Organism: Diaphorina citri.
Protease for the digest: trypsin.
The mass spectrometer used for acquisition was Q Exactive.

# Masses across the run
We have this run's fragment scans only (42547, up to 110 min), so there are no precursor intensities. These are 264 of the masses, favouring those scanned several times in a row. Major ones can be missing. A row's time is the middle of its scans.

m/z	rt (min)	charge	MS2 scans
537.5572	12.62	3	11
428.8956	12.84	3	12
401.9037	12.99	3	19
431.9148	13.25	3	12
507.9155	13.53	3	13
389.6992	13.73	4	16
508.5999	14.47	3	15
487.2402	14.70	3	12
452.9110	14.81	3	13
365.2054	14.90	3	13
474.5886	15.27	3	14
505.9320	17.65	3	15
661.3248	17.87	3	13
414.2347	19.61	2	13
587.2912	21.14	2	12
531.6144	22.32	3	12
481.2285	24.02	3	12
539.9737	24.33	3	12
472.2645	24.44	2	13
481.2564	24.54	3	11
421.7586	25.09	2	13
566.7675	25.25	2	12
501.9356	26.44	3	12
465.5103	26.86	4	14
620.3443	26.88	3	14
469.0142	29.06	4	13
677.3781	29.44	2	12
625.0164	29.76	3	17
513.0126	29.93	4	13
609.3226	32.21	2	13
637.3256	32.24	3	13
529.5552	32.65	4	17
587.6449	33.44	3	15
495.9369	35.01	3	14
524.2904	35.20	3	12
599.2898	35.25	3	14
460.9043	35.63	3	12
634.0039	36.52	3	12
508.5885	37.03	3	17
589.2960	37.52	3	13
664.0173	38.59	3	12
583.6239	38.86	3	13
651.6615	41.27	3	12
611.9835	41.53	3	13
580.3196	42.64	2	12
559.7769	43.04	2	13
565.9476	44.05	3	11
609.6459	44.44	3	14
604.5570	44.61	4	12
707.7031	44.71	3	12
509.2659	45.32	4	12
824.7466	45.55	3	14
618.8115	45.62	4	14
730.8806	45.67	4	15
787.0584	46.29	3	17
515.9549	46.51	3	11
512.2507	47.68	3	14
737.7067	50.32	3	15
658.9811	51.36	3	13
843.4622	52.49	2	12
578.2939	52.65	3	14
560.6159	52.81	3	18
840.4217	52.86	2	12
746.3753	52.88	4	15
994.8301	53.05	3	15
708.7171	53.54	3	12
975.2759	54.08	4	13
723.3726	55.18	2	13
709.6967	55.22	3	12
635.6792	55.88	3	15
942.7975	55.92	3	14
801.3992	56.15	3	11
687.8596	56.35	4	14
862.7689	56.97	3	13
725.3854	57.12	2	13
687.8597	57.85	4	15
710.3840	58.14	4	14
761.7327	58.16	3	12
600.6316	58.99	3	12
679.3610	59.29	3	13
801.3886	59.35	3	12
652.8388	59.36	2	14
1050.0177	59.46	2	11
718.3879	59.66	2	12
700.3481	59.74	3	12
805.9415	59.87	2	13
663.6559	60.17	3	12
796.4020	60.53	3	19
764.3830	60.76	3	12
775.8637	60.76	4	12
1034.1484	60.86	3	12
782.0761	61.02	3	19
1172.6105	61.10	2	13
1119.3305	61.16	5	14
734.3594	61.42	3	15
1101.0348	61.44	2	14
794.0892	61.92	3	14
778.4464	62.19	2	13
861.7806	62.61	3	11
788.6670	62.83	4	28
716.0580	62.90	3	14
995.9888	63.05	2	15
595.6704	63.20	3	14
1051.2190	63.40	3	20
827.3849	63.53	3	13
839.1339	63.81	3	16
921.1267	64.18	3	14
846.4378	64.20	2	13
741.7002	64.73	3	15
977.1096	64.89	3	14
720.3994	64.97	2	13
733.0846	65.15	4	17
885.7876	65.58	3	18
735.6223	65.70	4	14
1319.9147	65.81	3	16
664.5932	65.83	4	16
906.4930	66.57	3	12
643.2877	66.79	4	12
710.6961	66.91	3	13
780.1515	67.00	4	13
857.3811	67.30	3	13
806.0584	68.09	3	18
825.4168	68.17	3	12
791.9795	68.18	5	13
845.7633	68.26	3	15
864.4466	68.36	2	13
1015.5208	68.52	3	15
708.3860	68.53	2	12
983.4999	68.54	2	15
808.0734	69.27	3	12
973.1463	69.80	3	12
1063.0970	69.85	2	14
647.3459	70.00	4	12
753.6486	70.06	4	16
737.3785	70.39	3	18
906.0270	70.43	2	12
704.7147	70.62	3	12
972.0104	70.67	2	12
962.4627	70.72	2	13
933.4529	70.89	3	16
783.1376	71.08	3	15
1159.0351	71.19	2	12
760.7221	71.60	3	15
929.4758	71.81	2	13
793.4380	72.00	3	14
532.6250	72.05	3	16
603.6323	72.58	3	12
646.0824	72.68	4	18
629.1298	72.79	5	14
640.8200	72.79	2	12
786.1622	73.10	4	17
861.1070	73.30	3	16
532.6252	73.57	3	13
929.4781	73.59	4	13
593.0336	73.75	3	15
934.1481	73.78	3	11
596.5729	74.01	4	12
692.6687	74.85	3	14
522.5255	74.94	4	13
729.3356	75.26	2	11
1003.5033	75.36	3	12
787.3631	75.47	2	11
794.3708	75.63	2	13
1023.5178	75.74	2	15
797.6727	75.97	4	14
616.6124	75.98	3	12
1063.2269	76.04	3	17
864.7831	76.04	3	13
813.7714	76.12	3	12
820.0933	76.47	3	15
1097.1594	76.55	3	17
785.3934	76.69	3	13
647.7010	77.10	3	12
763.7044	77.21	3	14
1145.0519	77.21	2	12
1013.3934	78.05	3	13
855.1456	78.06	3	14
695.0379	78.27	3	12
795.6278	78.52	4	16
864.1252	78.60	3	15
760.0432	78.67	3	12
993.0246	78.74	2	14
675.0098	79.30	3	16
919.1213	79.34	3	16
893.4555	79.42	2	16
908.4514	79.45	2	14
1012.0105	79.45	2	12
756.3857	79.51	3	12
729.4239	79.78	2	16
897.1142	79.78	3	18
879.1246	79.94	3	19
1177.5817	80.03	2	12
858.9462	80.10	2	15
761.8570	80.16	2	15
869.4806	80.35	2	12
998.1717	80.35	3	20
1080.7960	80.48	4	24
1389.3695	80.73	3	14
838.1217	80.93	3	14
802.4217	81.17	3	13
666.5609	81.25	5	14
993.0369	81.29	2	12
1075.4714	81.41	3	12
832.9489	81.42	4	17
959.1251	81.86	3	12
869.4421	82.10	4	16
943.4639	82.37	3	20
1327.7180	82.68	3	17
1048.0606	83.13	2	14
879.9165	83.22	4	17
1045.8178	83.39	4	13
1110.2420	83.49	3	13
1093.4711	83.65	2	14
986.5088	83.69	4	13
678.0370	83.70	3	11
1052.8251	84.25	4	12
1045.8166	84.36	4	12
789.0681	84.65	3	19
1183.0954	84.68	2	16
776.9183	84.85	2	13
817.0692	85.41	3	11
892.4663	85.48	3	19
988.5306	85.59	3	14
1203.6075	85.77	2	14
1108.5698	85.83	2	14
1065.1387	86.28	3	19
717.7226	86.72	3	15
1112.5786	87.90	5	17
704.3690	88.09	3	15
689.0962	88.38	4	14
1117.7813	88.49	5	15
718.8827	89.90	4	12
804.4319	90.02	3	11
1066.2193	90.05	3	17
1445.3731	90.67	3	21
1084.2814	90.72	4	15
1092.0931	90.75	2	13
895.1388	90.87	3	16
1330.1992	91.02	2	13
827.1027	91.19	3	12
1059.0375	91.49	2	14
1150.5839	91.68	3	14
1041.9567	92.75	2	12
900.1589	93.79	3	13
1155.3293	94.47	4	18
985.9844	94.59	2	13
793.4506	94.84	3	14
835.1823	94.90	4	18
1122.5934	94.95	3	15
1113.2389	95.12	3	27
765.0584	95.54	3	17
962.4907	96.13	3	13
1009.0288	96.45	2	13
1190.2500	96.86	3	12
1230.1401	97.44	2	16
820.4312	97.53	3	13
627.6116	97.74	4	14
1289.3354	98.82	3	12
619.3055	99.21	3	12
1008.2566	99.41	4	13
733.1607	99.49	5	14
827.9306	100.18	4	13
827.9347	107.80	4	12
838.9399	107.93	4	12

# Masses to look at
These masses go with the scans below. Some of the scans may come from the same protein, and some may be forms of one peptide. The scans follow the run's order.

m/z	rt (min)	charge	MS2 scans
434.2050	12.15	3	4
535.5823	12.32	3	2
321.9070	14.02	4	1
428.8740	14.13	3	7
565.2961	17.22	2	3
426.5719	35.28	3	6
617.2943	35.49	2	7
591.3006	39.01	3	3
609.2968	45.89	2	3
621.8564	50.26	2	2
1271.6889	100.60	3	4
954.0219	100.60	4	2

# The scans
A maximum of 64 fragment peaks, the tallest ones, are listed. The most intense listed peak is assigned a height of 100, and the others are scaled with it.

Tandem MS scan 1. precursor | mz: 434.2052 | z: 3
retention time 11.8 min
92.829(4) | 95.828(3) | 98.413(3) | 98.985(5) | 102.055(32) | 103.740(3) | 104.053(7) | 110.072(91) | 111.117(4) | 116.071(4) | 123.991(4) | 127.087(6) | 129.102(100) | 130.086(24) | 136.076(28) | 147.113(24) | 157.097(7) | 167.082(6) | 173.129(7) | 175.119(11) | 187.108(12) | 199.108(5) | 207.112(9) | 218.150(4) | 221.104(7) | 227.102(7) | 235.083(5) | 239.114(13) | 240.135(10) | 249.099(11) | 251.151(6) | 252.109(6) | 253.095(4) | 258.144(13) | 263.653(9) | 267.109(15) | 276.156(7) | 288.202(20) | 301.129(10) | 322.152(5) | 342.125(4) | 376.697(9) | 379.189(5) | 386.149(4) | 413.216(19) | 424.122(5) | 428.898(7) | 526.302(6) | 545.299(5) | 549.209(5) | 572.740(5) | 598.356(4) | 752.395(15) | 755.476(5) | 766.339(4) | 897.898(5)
Assigned peaks: 102.055 = E immonium | 104.053 = M immonium | 110.072 = H immonium | 129.102 = y1-18 | 130.086 = y1-17 | 136.076 = Y immonium | 147.113 = y1 | 199.108 = internal PE-28 | 207.112 = y3^2+ | 221.104 = internal TH-18 | 227.102 = internal PE | 239.114 = internal TH | 249.099 = internal HE-18 | 251.151 = internal IH | 258.144 = y2-18 | 263.653 = y4^2+ | 267.109 = internal HE | 276.156 = y2 | 301.129 = internal HY | 322.152 = b3-64 | 376.697 = y6^2+ | 386.149 = b3 | 413.216 = y3 | 526.302 = y4 | 549.209 = b4 | 752.395 = y6
Ranked matches:
1. M[Oxidation]THYPEIHEK (98%)
Source protein: Uncharacterized abhydrolase domain-containing protein DDB_G0269086-like isoform X1 (LOC103514494, A0A1S4EHR3)

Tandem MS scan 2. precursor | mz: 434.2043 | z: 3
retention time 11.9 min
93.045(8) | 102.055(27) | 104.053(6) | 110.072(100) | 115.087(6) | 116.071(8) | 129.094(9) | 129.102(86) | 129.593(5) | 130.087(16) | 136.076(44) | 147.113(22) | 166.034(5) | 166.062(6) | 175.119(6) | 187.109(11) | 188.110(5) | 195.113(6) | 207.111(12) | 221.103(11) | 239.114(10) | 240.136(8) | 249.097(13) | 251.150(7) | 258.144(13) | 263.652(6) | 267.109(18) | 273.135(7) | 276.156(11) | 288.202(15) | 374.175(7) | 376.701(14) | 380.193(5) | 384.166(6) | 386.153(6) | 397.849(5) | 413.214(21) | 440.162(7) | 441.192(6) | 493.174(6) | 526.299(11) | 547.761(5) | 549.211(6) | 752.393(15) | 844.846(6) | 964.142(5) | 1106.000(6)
Same precursor as scan 1 and at about the same time. The peaks in common include that scan's y1, y2, y3, y3^2+, y4, y4^2+, y6 and y6^2+.
Assigned peaks: 102.055 = E immonium | 104.053 = M immonium | 110.072 = H immonium | 129.102 = y1-18 | 130.087 = y1-17 | 136.076 = Y immonium | 147.113 = y1 | 207.111 = y3^2+ | 221.103 = internal TH-18 | 239.114 = internal TH | 249.097 = internal HE-18 | 251.150 = internal IH | 258.144 = y2-18 | 263.652 = y4^2+ | 267.109 = internal HE | 276.156 = y2 | 376.701 = y6^2+ | 380.193 = internal EIH | 386.153 = b3 | 413.214 = y3 | 526.299 = y4 | 549.211 = b4 | 752.393 = y6
Ranked matches:
1. M[Oxidation]THYPEIHEK (98%)
Source protein: Uncharacterized abhydrolase domain-containing protein DDB_G0269086-like isoform X1 (LOC103514494, A0A1S4EHR3)

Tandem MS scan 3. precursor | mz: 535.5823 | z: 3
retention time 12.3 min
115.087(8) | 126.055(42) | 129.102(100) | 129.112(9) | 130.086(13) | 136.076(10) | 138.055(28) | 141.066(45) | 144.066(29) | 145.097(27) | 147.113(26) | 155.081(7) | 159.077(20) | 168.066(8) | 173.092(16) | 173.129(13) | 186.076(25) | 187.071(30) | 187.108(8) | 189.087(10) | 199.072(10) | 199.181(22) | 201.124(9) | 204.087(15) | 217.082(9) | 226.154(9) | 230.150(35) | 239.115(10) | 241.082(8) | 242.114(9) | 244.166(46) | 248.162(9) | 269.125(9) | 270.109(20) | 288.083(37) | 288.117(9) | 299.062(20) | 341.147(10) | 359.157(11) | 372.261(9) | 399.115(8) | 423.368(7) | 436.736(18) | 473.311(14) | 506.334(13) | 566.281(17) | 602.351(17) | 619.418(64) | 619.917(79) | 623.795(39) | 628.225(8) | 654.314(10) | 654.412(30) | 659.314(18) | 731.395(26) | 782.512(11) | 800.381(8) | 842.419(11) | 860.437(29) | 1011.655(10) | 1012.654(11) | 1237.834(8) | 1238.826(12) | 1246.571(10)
Assigned peaks: 129.102 = y1-18 | 130.086 = y1-17 | 147.113 = y1 | 159.077 = a2 | 187.071 = b2 | 226.154 = y2-18 | 244.166 = y2 | 270.109 = b3-18 | 288.083 = internal N[Deamidated]GD | 288.117 = b3 | 341.147 = b4-18 | 359.157 = b4 | 372.261 = y3 | 473.311 = y4 | 566.281 = y10^2+ | 602.351 = y5 | 623.795 = y11^2+ | 628.225 = b7-18 | 659.314 = y12^2+ | 731.395 = y6 | 842.419 = y7-18 | 860.437 = y7 | 1246.571 = y11
Ranked matches:
1. ADTAN[Deamidated]GDVEEETKPK (90%)
Source protein: Uncharacterized abhydrolase domain-containing protein DDB_G0269086-like isoform X1 (LOC103514494, A0A1S4EHR3)

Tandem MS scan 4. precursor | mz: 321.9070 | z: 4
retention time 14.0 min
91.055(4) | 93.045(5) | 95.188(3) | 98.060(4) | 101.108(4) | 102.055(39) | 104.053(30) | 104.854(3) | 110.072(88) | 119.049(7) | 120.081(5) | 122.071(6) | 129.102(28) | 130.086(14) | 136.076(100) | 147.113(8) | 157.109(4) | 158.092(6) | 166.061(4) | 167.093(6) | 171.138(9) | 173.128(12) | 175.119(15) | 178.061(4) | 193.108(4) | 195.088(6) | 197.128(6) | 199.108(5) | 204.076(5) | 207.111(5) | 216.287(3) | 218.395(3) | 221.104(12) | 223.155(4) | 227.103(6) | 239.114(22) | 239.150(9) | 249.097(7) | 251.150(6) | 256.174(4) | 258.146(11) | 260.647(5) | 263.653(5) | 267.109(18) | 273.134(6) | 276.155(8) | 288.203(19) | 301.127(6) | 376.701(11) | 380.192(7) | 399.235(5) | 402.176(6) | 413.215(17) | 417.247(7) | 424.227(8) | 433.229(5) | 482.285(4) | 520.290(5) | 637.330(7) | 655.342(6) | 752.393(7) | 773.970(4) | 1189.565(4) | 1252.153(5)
Against scan 2, this peptide measures about 15.99 Da lighter. The peaks in common include that scan's y1, y2, y3, y3^2+, y4^2+, y6 and y6^2+.
Assigned peaks: 101.108 = K immonium | 102.055 = E immonium | 104.053 = M immonium | 110.072 = H immonium | 129.102 = y1-18 | 130.086 = y1-17 | 136.076 = Y immonium | 147.113 = y1 | 199.108 = internal PE-28 | 207.111 = y3^2+ | 221.104 = internal TH-18 | 223.155 = internal IH-28 | 227.103 = internal PE | 239.114 = internal TH | 249.097 = internal HE-18 | 251.150 = internal IH | 258.146 = y2-18 | 263.653 = y4^2+ | 267.109 = internal HE | 273.134 = internal HY-28 | 276.155 = y2 | 301.127 = internal HY | 376.701 = y6^2+ | 380.192 = internal EIH | 402.176 = internal THY | 413.215 = y3 | 637.330 = y5-18 | 655.342 = y5 | 752.393 = y6
Ranked matches:
1. MTHYPEIHEK (99%)
Source protein: Uncharacterized abhydrolase domain-containing protein DDB_G0269086-like isoform X1 (LOC103514494, A0A1S4EHR3)

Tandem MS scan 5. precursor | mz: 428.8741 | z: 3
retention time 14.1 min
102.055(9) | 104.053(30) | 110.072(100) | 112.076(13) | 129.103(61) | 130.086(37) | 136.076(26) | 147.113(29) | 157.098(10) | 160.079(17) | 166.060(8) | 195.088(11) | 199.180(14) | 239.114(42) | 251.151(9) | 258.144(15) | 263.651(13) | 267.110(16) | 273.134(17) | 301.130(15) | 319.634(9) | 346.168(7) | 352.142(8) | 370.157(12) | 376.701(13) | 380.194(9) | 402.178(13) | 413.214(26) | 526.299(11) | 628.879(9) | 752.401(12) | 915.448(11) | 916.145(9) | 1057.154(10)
Same neutral mass as scan 4, at another charge and at about the same time. Recurring here: scan 4's y1, y3, y4^2+, y6 and y6^2+.
Assigned peaks: 102.055 = E immonium | 104.053 = M immonium | 110.072 = H immonium | 129.103 = y1-18 | 130.086 = y1-17 | 136.076 = Y immonium | 147.113 = y1 | 239.114 = internal TH | 251.151 = internal IH | 258.144 = y2-18 | 263.651 = y4^2+ | 267.110 = b4^2+ | 273.134 = internal HY-28 | 301.130 = internal HY | 352.142 = b3-18 | 370.157 = b3 | 376.701 = y6^2+ | 380.194 = internal EIH | 402.178 = internal THY | 413.214 = y3 | 526.299 = y4 | 752.401 = y6 | 915.448 = y7
Ranked matches:
1. MTHYPEIHEK (99%)
Source protein: Uncharacterized abhydrolase domain-containing protein DDB_G0269086-like isoform X1 (LOC103514494, A0A1S4EHR3)

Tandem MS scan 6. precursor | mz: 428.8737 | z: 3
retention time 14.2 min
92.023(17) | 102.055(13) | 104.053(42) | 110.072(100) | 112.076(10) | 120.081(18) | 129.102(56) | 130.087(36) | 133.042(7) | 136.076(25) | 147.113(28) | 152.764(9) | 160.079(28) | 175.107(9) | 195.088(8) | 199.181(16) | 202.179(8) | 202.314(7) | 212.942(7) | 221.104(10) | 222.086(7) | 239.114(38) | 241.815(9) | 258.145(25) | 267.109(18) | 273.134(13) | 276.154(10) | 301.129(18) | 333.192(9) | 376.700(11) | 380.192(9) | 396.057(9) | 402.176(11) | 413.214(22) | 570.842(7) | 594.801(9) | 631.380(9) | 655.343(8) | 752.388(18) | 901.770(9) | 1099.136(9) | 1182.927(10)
Same neutral mass as scan 4, at another charge and at about the same time. Recurring here: that scan's y1, y2, y3, y5, y6 and y6^2+.
Assigned peaks: 102.055 = E immonium | 104.053 = M immonium | 110.072 = H immonium | 129.102 = y1-18 | 130.087 = y1-17 | 136.076 = Y immonium | 147.113 = y1 | 221.104 = internal TH-18 | 239.114 = internal TH | 258.145 = y2-18 | 267.109 = b4^2+ | 273.134 = internal HY-28 | 276.154 = y2 | 301.129 = internal HY | 376.700 = y6^2+ | 380.192 = internal EIH | 402.176 = internal THY | 413.214 = y3 | 655.343 = y5 | 752.388 = y6
Ranked matches:
1. MTHYPEIHEK (99%)
Source protein: Uncharacterized abhydrolase domain-containing protein DDB_G0269086-like isoform X1 (LOC103514494, A0A1S4EHR3)

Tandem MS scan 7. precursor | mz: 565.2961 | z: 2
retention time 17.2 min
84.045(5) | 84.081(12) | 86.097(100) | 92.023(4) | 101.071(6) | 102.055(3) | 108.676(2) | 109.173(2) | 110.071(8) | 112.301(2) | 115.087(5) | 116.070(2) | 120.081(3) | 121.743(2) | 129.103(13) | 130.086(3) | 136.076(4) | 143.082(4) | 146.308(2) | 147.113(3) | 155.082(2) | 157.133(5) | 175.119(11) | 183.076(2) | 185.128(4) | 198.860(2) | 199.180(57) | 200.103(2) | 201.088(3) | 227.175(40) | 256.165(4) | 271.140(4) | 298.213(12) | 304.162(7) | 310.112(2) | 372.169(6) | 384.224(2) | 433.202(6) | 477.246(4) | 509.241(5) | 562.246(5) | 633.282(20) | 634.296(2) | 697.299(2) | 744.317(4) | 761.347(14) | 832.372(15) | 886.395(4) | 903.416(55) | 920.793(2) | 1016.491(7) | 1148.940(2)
Assigned peaks: 84.045 = E-18 immonium | 86.097 = L/I immonium | 101.071 = Q immonium | 102.055 = E immonium | 115.087 = internal AA-28 | 143.082 = internal AA | 157.133 = internal LA-28 | 175.119 = y1 | 183.076 = internal AE-18 | 185.128 = internal LA | 199.180 = a2 | 200.103 = internal AQ | 201.088 = internal AE | 227.175 = b2 | 256.165 = internal LAA | 271.140 = internal AAQ | 298.213 = b3 | 304.162 = y2 | 372.169 = y6-18^2+ | 384.224 = internal LAAQ | 433.202 = y3 | 562.246 = y4 | 633.282 = y5 | 744.317 = y6-17 | 761.347 = y6 | 832.372 = y7 | 886.395 = y8-17 | 903.416 = y8 | 1016.491 = y9
Ranked matches:
1. ILAAQAEEER (99%)
Source protein: Uncharacterized abhydrolase domain-containing protein DDB_G0269086-like isoform X1 (LOC103514494, A0A1S4EHR3)

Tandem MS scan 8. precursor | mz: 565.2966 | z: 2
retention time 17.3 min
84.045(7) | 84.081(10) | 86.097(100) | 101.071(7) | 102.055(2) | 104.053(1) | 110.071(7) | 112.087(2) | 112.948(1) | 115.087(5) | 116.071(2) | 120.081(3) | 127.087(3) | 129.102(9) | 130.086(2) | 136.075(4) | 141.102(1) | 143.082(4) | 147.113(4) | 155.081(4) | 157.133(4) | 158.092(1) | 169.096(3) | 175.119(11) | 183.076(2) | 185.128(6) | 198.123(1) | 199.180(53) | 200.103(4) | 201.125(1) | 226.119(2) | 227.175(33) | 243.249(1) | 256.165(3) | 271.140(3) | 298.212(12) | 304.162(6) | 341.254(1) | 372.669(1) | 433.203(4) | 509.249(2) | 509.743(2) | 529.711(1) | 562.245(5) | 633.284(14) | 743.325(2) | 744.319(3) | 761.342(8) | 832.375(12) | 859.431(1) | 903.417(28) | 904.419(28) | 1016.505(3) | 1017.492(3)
The same precursor as scan 7 and at about the same time. The peaks in common include scan 7's y2, y3, y4, y5, y6, y7, y8 and y9.
Assigned peaks: 84.045 = E-18 immonium | 86.097 = L/I immonium | 101.071 = Q immonium | 102.055 = E immonium | 112.087 = R-17 immonium | 115.087 = internal AA-28 | 143.082 = internal AA | 157.133 = internal LA-28 | 158.092 = y1-17 | 175.119 = y1 | 185.128 = internal LA | 199.180 = a2 | 200.103 = internal AQ | 227.175 = b2 | 256.165 = internal LAA | 271.140 = internal AAQ | 298.212 = b3 | 304.162 = y2 | 433.203 = y3 | 562.245 = y4 | 633.284 = y5 | 743.325 = y6-18 | 744.319 = y6-17 | 761.342 = y6 | 832.375 = y7 | 903.417 = y8 | 904.419 = y8 isotope | 1016.505 = y9
Ranked matches:
1. ILAAQAEEER (99%)
Source protein: Uncharacterized abhydrolase domain-containing protein DDB_G0269086-like isoform X1 (LOC103514494, A0A1S4EHR3)

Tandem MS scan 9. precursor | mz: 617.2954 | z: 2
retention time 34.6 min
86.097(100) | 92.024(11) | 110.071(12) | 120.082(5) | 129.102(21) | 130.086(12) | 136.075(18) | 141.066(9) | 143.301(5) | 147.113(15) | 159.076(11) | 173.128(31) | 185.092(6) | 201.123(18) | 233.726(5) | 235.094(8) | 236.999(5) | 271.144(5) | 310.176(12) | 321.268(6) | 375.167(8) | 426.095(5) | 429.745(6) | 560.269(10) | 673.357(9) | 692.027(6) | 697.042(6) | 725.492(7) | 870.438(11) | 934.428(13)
Assigned peaks: 86.097 = L/I immonium | 129.102 = y1-18 | 130.086 = y1-17 | 136.075 = Y immonium | 147.113 = y1 | 159.076 = a2 | 173.128 = internal LS-28 | 201.123 = internal LS | 310.176 = y2 | 375.167 = internal INM[Oxidation] | 560.269 = y4 | 673.357 = y5 | 870.438 = y7-64 | 934.428 = y7
Ranked matches:
1. ADINM[Oxidation]LSYYK (99%)
Source protein: Uncharacterized abhydrolase domain-containing protein DDB_G0269086-like isoform X1 (LOC103514494, A0A1S4EHR3)

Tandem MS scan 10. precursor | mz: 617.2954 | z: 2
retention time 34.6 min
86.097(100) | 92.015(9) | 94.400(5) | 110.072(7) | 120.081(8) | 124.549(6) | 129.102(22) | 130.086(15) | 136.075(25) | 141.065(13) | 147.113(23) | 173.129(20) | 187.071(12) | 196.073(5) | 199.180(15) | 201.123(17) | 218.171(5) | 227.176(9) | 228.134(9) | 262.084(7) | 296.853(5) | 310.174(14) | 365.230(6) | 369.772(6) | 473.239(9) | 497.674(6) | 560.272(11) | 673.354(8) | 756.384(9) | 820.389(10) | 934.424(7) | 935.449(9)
The same precursor as scan 9 and at about the same time. Shared peaks include that scan's y1, y2, y4, y5 and y7.
Assigned peaks: 86.097 = L/I immonium | 129.102 = y1-18 | 130.086 = y1-17 | 136.075 = Y immonium | 147.113 = y1 | 173.129 = internal LS-28 | 187.071 = b2 | 201.123 = internal LS | 228.134 = internal IN | 262.084 = internal NM[Oxidation] | 310.174 = y2 | 473.239 = y3 | 560.272 = y4 | 673.354 = y5 | 820.389 = y6 | 934.424 = y7
Ranked matches:
1. ADINM[Oxidation]LSYYK (99%)
Source protein: Uncharacterized abhydrolase domain-containing protein DDB_G0269086-like isoform X1 (LOC103514494, A0A1S4EHR3)

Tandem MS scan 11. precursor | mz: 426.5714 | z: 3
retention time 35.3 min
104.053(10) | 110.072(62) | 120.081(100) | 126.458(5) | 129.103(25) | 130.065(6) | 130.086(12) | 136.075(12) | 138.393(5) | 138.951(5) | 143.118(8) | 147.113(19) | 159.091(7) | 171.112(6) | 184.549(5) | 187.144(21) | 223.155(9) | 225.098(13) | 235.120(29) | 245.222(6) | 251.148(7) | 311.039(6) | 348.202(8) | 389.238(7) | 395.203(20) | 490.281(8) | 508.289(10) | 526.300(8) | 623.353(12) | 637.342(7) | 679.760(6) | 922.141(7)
Assigned peaks: 110.072 = H immonium | 120.081 = F immonium | 129.103 = y1-18 | 130.065 = y2-17^2+ | 130.086 = y1-17 | 143.118 = internal AV-28 | 147.113 = y1 | 171.112 = internal AV | 223.155 = internal HI-28 | 225.098 = b2 | 235.120 = internal PH | 251.148 = internal HI | 348.202 = internal PHI | 389.238 = y3 | 395.203 = b4 | 490.281 = b5-18 | 508.289 = b5 | 526.300 = y4 | 623.353 = y5 | 637.342 = b6-18
Ranked matches:
1. HSAVLFPHIEK (99%)
Source protein: L-dopachrome isomerase (LOC103511645, A0A1S3D5A0)

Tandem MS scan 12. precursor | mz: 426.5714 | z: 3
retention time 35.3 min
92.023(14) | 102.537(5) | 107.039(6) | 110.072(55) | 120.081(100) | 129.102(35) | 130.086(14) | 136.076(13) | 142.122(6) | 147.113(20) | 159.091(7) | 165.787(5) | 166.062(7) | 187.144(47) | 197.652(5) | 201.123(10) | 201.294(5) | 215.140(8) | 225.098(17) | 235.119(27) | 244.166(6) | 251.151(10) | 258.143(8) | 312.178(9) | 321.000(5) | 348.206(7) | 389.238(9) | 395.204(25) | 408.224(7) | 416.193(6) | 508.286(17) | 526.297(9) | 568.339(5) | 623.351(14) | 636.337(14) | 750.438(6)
Same precursor as scan 11 and at about the same time. The peaks in common include that scan's b2, b4, b5, y1, y3, y4 and y5.
Assigned peaks: 110.072 = H immonium | 120.081 = F immonium | 129.102 = y1-18 | 130.086 = y1-17 | 147.113 = y1 | 225.098 = b2 | 235.119 = internal PH | 251.151 = internal HI | 258.143 = y2-18 | 312.178 = y5^2+ | 389.238 = y3 | 395.204 = b4 | 508.286 = b5 | 526.297 = y4 | 623.351 = y5
Ranked matches:
1. HSAVLFPHIEK (99%)
Source protein: L-dopachrome isomerase (LOC103511645, A0A1S3D5A0)

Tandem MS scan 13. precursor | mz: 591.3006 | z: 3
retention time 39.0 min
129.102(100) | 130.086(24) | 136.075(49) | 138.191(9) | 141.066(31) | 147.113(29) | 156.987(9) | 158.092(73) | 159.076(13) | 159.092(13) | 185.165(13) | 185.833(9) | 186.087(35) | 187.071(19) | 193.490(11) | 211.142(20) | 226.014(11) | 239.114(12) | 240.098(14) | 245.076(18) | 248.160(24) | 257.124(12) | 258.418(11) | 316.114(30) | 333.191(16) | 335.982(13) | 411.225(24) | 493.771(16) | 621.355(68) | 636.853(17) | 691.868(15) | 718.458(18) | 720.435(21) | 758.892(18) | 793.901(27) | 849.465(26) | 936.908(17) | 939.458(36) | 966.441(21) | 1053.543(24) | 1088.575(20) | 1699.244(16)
Assigned peaks: 129.102 = y1-18 | 130.086 = y1-17 | 136.075 = Y immonium | 147.113 = y1 | 158.092 = a2 | 159.076 = internal AD-28 | 186.087 = b2 | 187.071 = internal AD | 211.142 = internal PL | 239.114 = b3-18 | 240.098 = b3-17 | 245.076 = internal DE | 248.160 = y2 | 257.124 = b3 | 316.114 = internal ADE | 411.225 = y3 | 493.771 = y8^2+ | 621.355 = y5 | 691.868 = y12-18^2+ | 720.435 = y6 | 793.901 = y14^2+ | 849.465 = y7
Ranked matches:
1. NAADEIATHEVPLYTK (99%)
Source protein: Uncharacterized abhydrolase domain-containing protein DDB_G0269086-like isoform X1 (LOC103514494, A0A1S4EHR3)

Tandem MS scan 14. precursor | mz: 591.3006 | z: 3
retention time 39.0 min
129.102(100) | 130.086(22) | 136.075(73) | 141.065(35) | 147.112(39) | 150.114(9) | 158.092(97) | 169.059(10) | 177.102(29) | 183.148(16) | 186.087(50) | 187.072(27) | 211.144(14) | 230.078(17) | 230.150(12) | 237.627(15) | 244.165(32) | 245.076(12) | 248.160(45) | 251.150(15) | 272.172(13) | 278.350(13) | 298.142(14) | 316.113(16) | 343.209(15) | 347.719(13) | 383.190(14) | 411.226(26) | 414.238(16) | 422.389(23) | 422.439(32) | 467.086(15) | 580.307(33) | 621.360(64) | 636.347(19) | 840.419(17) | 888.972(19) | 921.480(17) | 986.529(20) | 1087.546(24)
Same precursor as scan 13 and at about the same time. Recurring here: scan 13's b2, y1, y2, y3 and y5.
Assigned peaks: 129.102 = y1-18 | 130.086 = y1-17 | 136.075 = Y immonium | 147.112 = y1 | 158.092 = a2 | 169.059 = b2-17 | 183.148 = internal PL-28 | 186.087 = b2 | 187.072 = internal AD | 211.144 = internal PL | 230.150 = y2-18 | 245.076 = internal DE | 248.160 = y2 | 316.113 = internal ADE | 411.226 = y3 | 621.360 = y5 | 636.347 = y11^2+ | 986.529 = y8
Ranked matches:
1. NAADEIATHEVPLYTK (90%)
Source protein: Uncharacterized abhydrolase domain-containing protein DDB_G0269086-like isoform X1 (LOC103514494, A0A1S4EHR3)

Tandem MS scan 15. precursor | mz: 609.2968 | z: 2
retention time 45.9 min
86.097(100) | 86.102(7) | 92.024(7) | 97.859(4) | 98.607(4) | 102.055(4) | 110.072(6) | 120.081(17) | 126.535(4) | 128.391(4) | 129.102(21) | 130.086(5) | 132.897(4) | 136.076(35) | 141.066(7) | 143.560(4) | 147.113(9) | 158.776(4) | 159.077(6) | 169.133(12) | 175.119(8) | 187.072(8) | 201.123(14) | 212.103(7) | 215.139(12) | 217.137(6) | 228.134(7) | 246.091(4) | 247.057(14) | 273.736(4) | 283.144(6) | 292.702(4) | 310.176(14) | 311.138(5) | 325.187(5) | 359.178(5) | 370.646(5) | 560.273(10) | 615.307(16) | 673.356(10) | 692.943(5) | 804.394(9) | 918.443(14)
Relative to scan 9, this peptide measures about 16.00 Da lighter. Shared peaks include scan 9's y1, y2, y4 and y5. Shifted by that mass: scan 9's y7 to 918.443.
Assigned peaks: 86.097 = L/I immonium | 129.102 = y1-18 | 130.086 = y1-17 | 136.076 = Y immonium | 147.113 = y1 | 159.077 = a2 | 187.072 = b2 | 201.123 = internal LS | 228.134 = internal IN | 246.091 = internal NM | 310.176 = y2 | 359.178 = internal INM | 560.273 = y4 | 673.356 = y5 | 804.394 = y6 | 918.443 = y7
Ranked matches:
1. ADINMLSYYK (99%)
Source protein: Uncharacterized abhydrolase domain-containing protein DDB_G0269086-like isoform X1 (LOC103514494, A0A1S4EHR3)

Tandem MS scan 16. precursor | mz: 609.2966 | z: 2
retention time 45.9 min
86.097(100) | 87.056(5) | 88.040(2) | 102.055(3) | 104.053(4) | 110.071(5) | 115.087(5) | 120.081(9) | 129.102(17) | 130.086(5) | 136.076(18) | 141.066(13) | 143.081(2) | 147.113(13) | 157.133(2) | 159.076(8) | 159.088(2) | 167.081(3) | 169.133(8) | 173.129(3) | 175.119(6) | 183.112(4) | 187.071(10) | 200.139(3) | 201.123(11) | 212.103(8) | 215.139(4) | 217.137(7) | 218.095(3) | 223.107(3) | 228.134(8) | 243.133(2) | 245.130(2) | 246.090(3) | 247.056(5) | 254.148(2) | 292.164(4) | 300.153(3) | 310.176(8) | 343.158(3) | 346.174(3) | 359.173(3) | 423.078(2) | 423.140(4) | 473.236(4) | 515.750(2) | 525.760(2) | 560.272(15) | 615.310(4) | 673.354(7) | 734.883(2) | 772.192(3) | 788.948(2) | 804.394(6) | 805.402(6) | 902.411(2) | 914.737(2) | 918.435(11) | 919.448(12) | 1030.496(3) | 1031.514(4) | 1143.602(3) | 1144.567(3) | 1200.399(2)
The same precursor as scan 15 and at about the same time. Shared peaks include scan 15's b2, y1, y2, y4, y5, y6 and y7.
Assigned peaks: 86.097 = L/I immonium | 87.056 = N immonium | 88.040 = D immonium | 104.053 = M immonium | 129.102 = y1-18 | 130.086 = y1-17 | 136.076 = Y immonium | 147.113 = y1 | 159.076 = a2 | 173.129 = internal LS-28 | 183.112 = internal LS-18 | 187.071 = b2 | 200.139 = internal IN-28 | 201.123 = internal LS | 217.137 = internal ML-28 | 218.095 = internal NM-28 | 228.134 = internal IN | 245.130 = internal ML | 246.090 = internal NM | 292.164 = y2-18 | 300.153 = b3 | 310.176 = y2 | 343.158 = internal DIN | 359.173 = internal INM | 473.236 = y3 | 560.272 = y4 | 673.354 = y5 | 804.394 = y6 | 805.402 = y6 isotope | 918.435 = y7 | 1031.514 = y8
Ranked matches:
1. ADINMLSYYK (99%)
Source protein: Uncharacterized abhydrolase domain-containing protein DDB_G0269086-like isoform X1 (LOC103514494, A0A1S4EHR3)

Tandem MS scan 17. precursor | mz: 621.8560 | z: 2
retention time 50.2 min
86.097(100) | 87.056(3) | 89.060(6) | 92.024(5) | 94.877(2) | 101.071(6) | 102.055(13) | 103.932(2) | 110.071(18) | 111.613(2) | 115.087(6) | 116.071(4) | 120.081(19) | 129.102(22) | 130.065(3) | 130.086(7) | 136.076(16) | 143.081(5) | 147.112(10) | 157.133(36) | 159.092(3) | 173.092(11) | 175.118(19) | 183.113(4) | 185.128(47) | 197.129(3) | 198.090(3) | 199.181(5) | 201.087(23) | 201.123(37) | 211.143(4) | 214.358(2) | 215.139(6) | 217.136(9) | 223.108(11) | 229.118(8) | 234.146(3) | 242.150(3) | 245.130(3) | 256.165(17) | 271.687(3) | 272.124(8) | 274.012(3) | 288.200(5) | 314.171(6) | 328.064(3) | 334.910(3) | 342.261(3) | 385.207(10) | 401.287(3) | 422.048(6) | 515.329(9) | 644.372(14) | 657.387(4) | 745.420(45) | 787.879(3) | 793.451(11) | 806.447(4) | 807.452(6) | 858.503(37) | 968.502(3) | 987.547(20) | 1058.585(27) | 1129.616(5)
Assigned peaks: 86.097 = L/I immonium | 87.056 = N immonium | 102.055 = E immonium | 115.087 = internal AA-28 | 143.081 = internal AA | 157.133 = a2 | 173.092 = internal AE-28 | 175.118 = y1 | 185.128 = b2 | 197.129 = internal LT-18 | 201.087 = internal AE | 215.139 = internal LT | 256.165 = b3 | 272.124 = internal AAE | 288.200 = y2 | 314.171 = internal AEL | 385.207 = b4 | 401.287 = y3 | 515.329 = y4 | 644.372 = y5 | 745.420 = y6 | 858.503 = y7 | 987.547 = y8 | 1058.585 = y9 | 1129.616 = y10
Ranked matches:
1. LAAELTENLLR (99%)
Source protein: Uncharacterized abhydrolase domain-containing protein DDB_G0269086-like isoform X1 (LOC103514494, A0A1S4EHR3)

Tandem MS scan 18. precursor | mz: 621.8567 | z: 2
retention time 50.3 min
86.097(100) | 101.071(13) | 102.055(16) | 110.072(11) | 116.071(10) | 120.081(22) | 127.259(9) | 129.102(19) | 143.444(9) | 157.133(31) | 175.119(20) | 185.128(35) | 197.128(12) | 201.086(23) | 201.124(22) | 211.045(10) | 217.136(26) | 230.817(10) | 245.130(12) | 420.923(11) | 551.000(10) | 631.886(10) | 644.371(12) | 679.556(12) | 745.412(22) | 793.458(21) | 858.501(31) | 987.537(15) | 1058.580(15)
Same precursor as scan 17 and at about the same time. The peaks in common include scan 17's b2, y1, y5, y6, y7, y8 and y9.
Assigned peaks: 86.097 = L/I immonium | 102.055 = E immonium | 157.133 = a2 | 175.119 = y1 | 185.128 = b2 | 201.086 = internal AE | 644.371 = y5 | 745.412 = y6 | 858.501 = y7 | 987.537 = y8 | 1058.580 = y9
Ranked matches:
1. LAAELTENLLR (99%)
Source protein: Uncharacterized abhydrolase domain-containing protein DDB_G0269086-like isoform X1 (LOC103514494, A0A1S4EHR3)

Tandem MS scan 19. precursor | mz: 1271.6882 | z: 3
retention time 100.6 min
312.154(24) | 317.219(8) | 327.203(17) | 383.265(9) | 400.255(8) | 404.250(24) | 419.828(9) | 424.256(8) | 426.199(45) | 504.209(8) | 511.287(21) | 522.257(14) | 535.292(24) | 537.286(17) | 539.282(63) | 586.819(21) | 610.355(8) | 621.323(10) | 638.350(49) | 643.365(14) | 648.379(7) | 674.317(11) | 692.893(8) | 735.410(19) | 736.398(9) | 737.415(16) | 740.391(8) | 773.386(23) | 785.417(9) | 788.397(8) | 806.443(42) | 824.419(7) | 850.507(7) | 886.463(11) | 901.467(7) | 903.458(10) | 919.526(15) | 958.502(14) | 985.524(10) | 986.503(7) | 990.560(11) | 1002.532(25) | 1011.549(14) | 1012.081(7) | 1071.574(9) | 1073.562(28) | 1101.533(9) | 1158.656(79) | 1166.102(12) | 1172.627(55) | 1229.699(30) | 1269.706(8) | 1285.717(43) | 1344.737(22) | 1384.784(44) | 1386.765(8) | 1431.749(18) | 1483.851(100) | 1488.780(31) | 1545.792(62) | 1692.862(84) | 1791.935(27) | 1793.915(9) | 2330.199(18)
Assigned peaks: 312.154 = internal VPD | 317.219 = y3 | 327.203 = internal VNL | 383.265 = internal VAVI | 400.255 = b4 | 404.250 = y4 | 424.256 = internal PAAIA | 426.199 = internal PDVN | 504.209 = internal PENY | 511.287 = internal PAAIAS | 535.292 = y5 | 537.286 = b10^2+ | 539.282 = internal PDVNL | 586.819 = b11^2+ | 638.350 = internal PDVNLV | 643.365 = b12^2+ | 648.379 = y6 | 674.317 = internal PENYVA | 692.893 = b13^2+ | 735.410 = y7 | 740.391 = b7 | 806.443 = y8 | 903.458 = b8 | 919.526 = y9 | 990.560 = y10 | 1002.532 = b9 | 1073.562 = b10 | 1158.656 = y12 | 1172.627 = b11 | 1229.699 = y13 | 1285.717 = b12 | 1344.737 = y14 | 1384.784 = b13 | 1431.749 = y15 | 1483.851 = b14 | 1488.780 = y16 | 1545.792 = y17 | 1692.862 = y18 | 1791.935 = y19 | 2330.199 = y24
Ranked matches:
1. TLGKPENYVAVIVVPDVNLVFGGSDAPAAIASLMSIGK (99%)
Source protein: L-dopachrome isomerase (LOC103511645, A0A1S3D5A0)

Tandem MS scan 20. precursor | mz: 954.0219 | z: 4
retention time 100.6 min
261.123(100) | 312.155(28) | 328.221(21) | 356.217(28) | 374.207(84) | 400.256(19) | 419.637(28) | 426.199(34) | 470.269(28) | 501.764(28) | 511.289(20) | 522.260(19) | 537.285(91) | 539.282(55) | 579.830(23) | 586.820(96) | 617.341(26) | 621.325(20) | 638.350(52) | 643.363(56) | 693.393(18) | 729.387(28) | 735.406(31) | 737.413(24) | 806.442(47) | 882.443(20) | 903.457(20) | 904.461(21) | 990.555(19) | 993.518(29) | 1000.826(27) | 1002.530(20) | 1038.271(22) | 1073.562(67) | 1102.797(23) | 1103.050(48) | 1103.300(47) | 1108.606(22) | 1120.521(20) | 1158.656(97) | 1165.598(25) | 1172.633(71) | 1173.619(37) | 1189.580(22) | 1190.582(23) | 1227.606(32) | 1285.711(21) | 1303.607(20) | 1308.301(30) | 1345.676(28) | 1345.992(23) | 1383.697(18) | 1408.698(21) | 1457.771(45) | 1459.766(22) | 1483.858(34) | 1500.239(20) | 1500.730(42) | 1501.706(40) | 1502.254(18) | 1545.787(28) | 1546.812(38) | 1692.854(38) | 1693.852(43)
Same neutral mass as scan 19, in a different charge state and at about the same time. Recurring here: that scan's b12^2+, b14, y7, y8, y10, y12, y17 and y18.
Assigned peaks: 312.155 = internal VPD | 400.256 = b4 | 426.199 = internal PDVN | 501.764 = b9^2+ | 511.289 = internal PAAIAS | 537.285 = b10^2+ | 539.282 = internal PDVNL | 579.830 = y12^2+ | 586.820 = b11^2+ | 638.350 = internal PDVNLV | 643.363 = b12^2+ | 735.406 = y7 | 806.442 = y8 | 903.457 = b8 | 904.461 = b8 isotope | 990.555 = y10 | 1002.530 = b9 | 1073.562 = b10 | 1158.656 = y12 | 1165.598 = y24^2+ | 1172.633 = b11 | 1285.711 = b12 | 1483.858 = b14 | 1545.787 = y17 | 1692.854 = y18 | 1693.852 = y18 isotope
Ranked matches:
1. TLGKPENYVAVIVVPDVNLVFGGSDAPAAIASLMSIGK (90%)
Source protein: L-dopachrome isomerase (LOC103511645, A0A1S3D5A0)

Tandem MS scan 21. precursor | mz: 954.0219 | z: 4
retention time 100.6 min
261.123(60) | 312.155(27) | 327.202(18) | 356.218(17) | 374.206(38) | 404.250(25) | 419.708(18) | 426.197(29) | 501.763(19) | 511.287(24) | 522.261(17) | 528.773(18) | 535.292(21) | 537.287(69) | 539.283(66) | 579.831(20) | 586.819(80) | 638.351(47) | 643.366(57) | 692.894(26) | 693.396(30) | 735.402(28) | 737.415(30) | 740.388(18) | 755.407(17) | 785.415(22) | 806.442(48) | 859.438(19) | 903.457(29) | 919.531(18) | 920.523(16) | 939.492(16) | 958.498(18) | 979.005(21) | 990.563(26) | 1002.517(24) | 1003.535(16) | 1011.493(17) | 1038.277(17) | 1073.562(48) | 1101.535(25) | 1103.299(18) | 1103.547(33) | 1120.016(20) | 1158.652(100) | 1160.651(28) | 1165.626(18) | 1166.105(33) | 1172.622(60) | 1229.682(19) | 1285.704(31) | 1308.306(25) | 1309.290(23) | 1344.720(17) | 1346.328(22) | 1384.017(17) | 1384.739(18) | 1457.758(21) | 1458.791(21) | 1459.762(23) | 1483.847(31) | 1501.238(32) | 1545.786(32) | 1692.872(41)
The same precursor as scan 20 and at about the same time. Shared peaks include that scan's b14, y7, y8, y10, y12, y12^2+, y17 and y18.
Assigned peaks: 312.155 = internal VPD | 327.202 = internal VNL | 404.250 = y4 | 426.197 = internal PDVN | 501.763 = b9^2+ | 511.287 = internal PAAIAS | 528.773 = b10-17^2+ | 535.292 = y5 | 537.287 = b10^2+ | 539.283 = internal PDVNL | 579.831 = y12^2+ | 586.819 = b11^2+ | 638.351 = internal PDVNLV | 643.366 = b12^2+ | 692.894 = b13^2+ | 693.396 = b13^2+ isotope | 735.402 = y7 | 740.388 = b7 | 806.442 = y8 | 903.457 = b8 | 919.531 = y9 | 990.563 = y10 | 1002.517 = b9 | 1073.562 = b10 | 1158.652 = y12 | 1165.626 = y24^2+ | 1172.622 = b11 | 1229.682 = y13 | 1285.704 = b12 | 1344.720 = y14 | 1483.847 = b14 | 1545.786 = y17 | 1692.872 = y18
Ranked matches:
1. TLGKPENYVAVIVVPDVNLVFGGSDAPAAIASLMSIGK (99%)
Source protein: L-dopachrome isomerase (LOC103511645, A0A1S3D5A0)

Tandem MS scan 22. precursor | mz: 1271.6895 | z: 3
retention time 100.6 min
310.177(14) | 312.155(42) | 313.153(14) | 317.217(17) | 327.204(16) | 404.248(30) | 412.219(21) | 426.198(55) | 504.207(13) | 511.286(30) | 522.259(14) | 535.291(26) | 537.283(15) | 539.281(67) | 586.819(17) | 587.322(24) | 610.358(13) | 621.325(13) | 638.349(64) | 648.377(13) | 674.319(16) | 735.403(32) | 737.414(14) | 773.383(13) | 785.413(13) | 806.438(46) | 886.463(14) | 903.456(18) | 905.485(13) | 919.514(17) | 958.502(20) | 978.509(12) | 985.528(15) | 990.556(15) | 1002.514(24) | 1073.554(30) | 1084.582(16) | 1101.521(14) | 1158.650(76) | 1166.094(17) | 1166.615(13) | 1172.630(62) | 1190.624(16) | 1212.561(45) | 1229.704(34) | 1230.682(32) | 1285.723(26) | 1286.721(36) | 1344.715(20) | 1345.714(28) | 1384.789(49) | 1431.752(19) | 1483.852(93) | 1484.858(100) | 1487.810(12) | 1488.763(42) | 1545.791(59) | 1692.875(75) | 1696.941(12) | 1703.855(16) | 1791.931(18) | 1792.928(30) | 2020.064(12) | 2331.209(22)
Same precursor as scan 19 and at about the same time. Shared peaks include that scan's y12, y13, y14, y15, y16, y17, y18 and y19.
Assigned peaks: 312.155 = internal VPD | 317.217 = y3 | 327.204 = internal VNL | 404.248 = y4 | 412.219 = internal GKPE | 426.198 = internal PDVN | 504.207 = internal PENY | 511.286 = internal PAAIAS | 535.291 = y5 | 537.283 = b10^2+ | 539.281 = internal PDVNL | 586.819 = b11^2+ | 587.322 = b11^2+ isotope | 638.349 = internal PDVNLV | 648.377 = y6 | 735.403 = y7 | 806.438 = y8 | 903.456 = b8 | 919.514 = y9 | 990.556 = y10 | 1002.514 = b9 | 1073.554 = b10 | 1158.650 = y12 | 1172.630 = b11 | 1229.704 = y13 | 1285.723 = b12 | 1286.721 = b12 isotope | 1344.715 = y14 | 1345.714 = y14 isotope | 1384.789 = b13 | 1431.752 = y15 | 1483.852 = b14 | 1484.858 = b14 isotope | 1488.763 = y16 | 1545.791 = y17 | 1692.875 = y18 | 1791.931 = y19 | 1792.928 = y19 isotope
Ranked matches:
1. TLGKPENYVAVIVVPDVNLVFGGSDAPAAIASLMSIGK (98%)
Source protein: L-dopachrome isomerase (LOC103511645, A0A1S3D5A0)

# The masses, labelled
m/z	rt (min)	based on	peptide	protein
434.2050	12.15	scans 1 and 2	M[Oxidation]THYPEIHEK	Uncharacterized abhydrolase domain-containing protein DDB_G0269086-like isoform X1 (A0A1S4EHR3)
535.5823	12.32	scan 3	ADTAN[Deamidated]GDVEEETKPK	Uncharacterized abhydrolase domain-containing protein DDB_G0269086-like isoform X1 (A0A1S4EHR3)
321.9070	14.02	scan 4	MTHYPEIHEK	Uncharacterized abhydrolase domain-containing protein DDB_G0269086-like isoform X1 (A0A1S4EHR3)
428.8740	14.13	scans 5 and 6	MTHYPEIHEK	Uncharacterized abhydrolase domain-containing protein DDB_G0269086-like isoform X1 (A0A1S4EHR3)
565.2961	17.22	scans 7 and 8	ILAAQAEEER	Uncharacterized abhydrolase domain-containing protein DDB_G0269086-like isoform X1 (A0A1S4EHR3)
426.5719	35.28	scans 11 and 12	HSAVLFPHIEK	L-dopachrome isomerase (A0A1S3D5A0)
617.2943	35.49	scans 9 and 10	ADINM[Oxidation]LSYYK	Uncharacterized abhydrolase domain-containing protein DDB_G0269086-like isoform X1 (A0A1S4EHR3)
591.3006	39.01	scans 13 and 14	NAADEIATHEVPLYTK	Uncharacterized abhydrolase domain-containing protein DDB_G0269086-like isoform X1 (A0A1S4EHR3)
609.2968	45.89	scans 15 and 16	ADINMLSYYK	Uncharacterized abhydrolase domain-containing protein DDB_G0269086-like isoform X1 (A0A1S4EHR3)
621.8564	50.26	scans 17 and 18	LAAELTENLLR	Uncharacterized abhydrolase domain-containing protein DDB_G0269086-like isoform X1 (A0A1S4EHR3)
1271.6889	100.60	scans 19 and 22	TLGKPENYVAVIVVPDVNLVFGGSDAPAAIASLMSIGK	L-dopachrome isomerase (A0A1S3D5A0)
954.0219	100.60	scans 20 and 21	TLGKPENYVAVIVVPDVNLVFGGSDAPAAIASLMSIGK	L-dopachrome isomerase (A0A1S3D5A0)

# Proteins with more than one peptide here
- Scans 1, 2, 3, 4, 5, 6, 7, 8, 9, 10, 13, 14, 15, 16, 17 and 18: 6 peptides of Uncharacterized abhydrolase domain-containing protein DDB_G0269086-like isoform X1 (LOC103514494, A0A1S4EHR3). These scans cover residues 15-24, 82-91, 95-110, 145-159, 317-326 and 339-349 of its 450 residues.
- Scans 11, 12, 19, 20, 21 and 22: 2 peptides of L-dopachrome isomerase (LOC103511645, A0A1S3D5A0). These scans cover residues 30-67 and 76-86 of its 120 residues.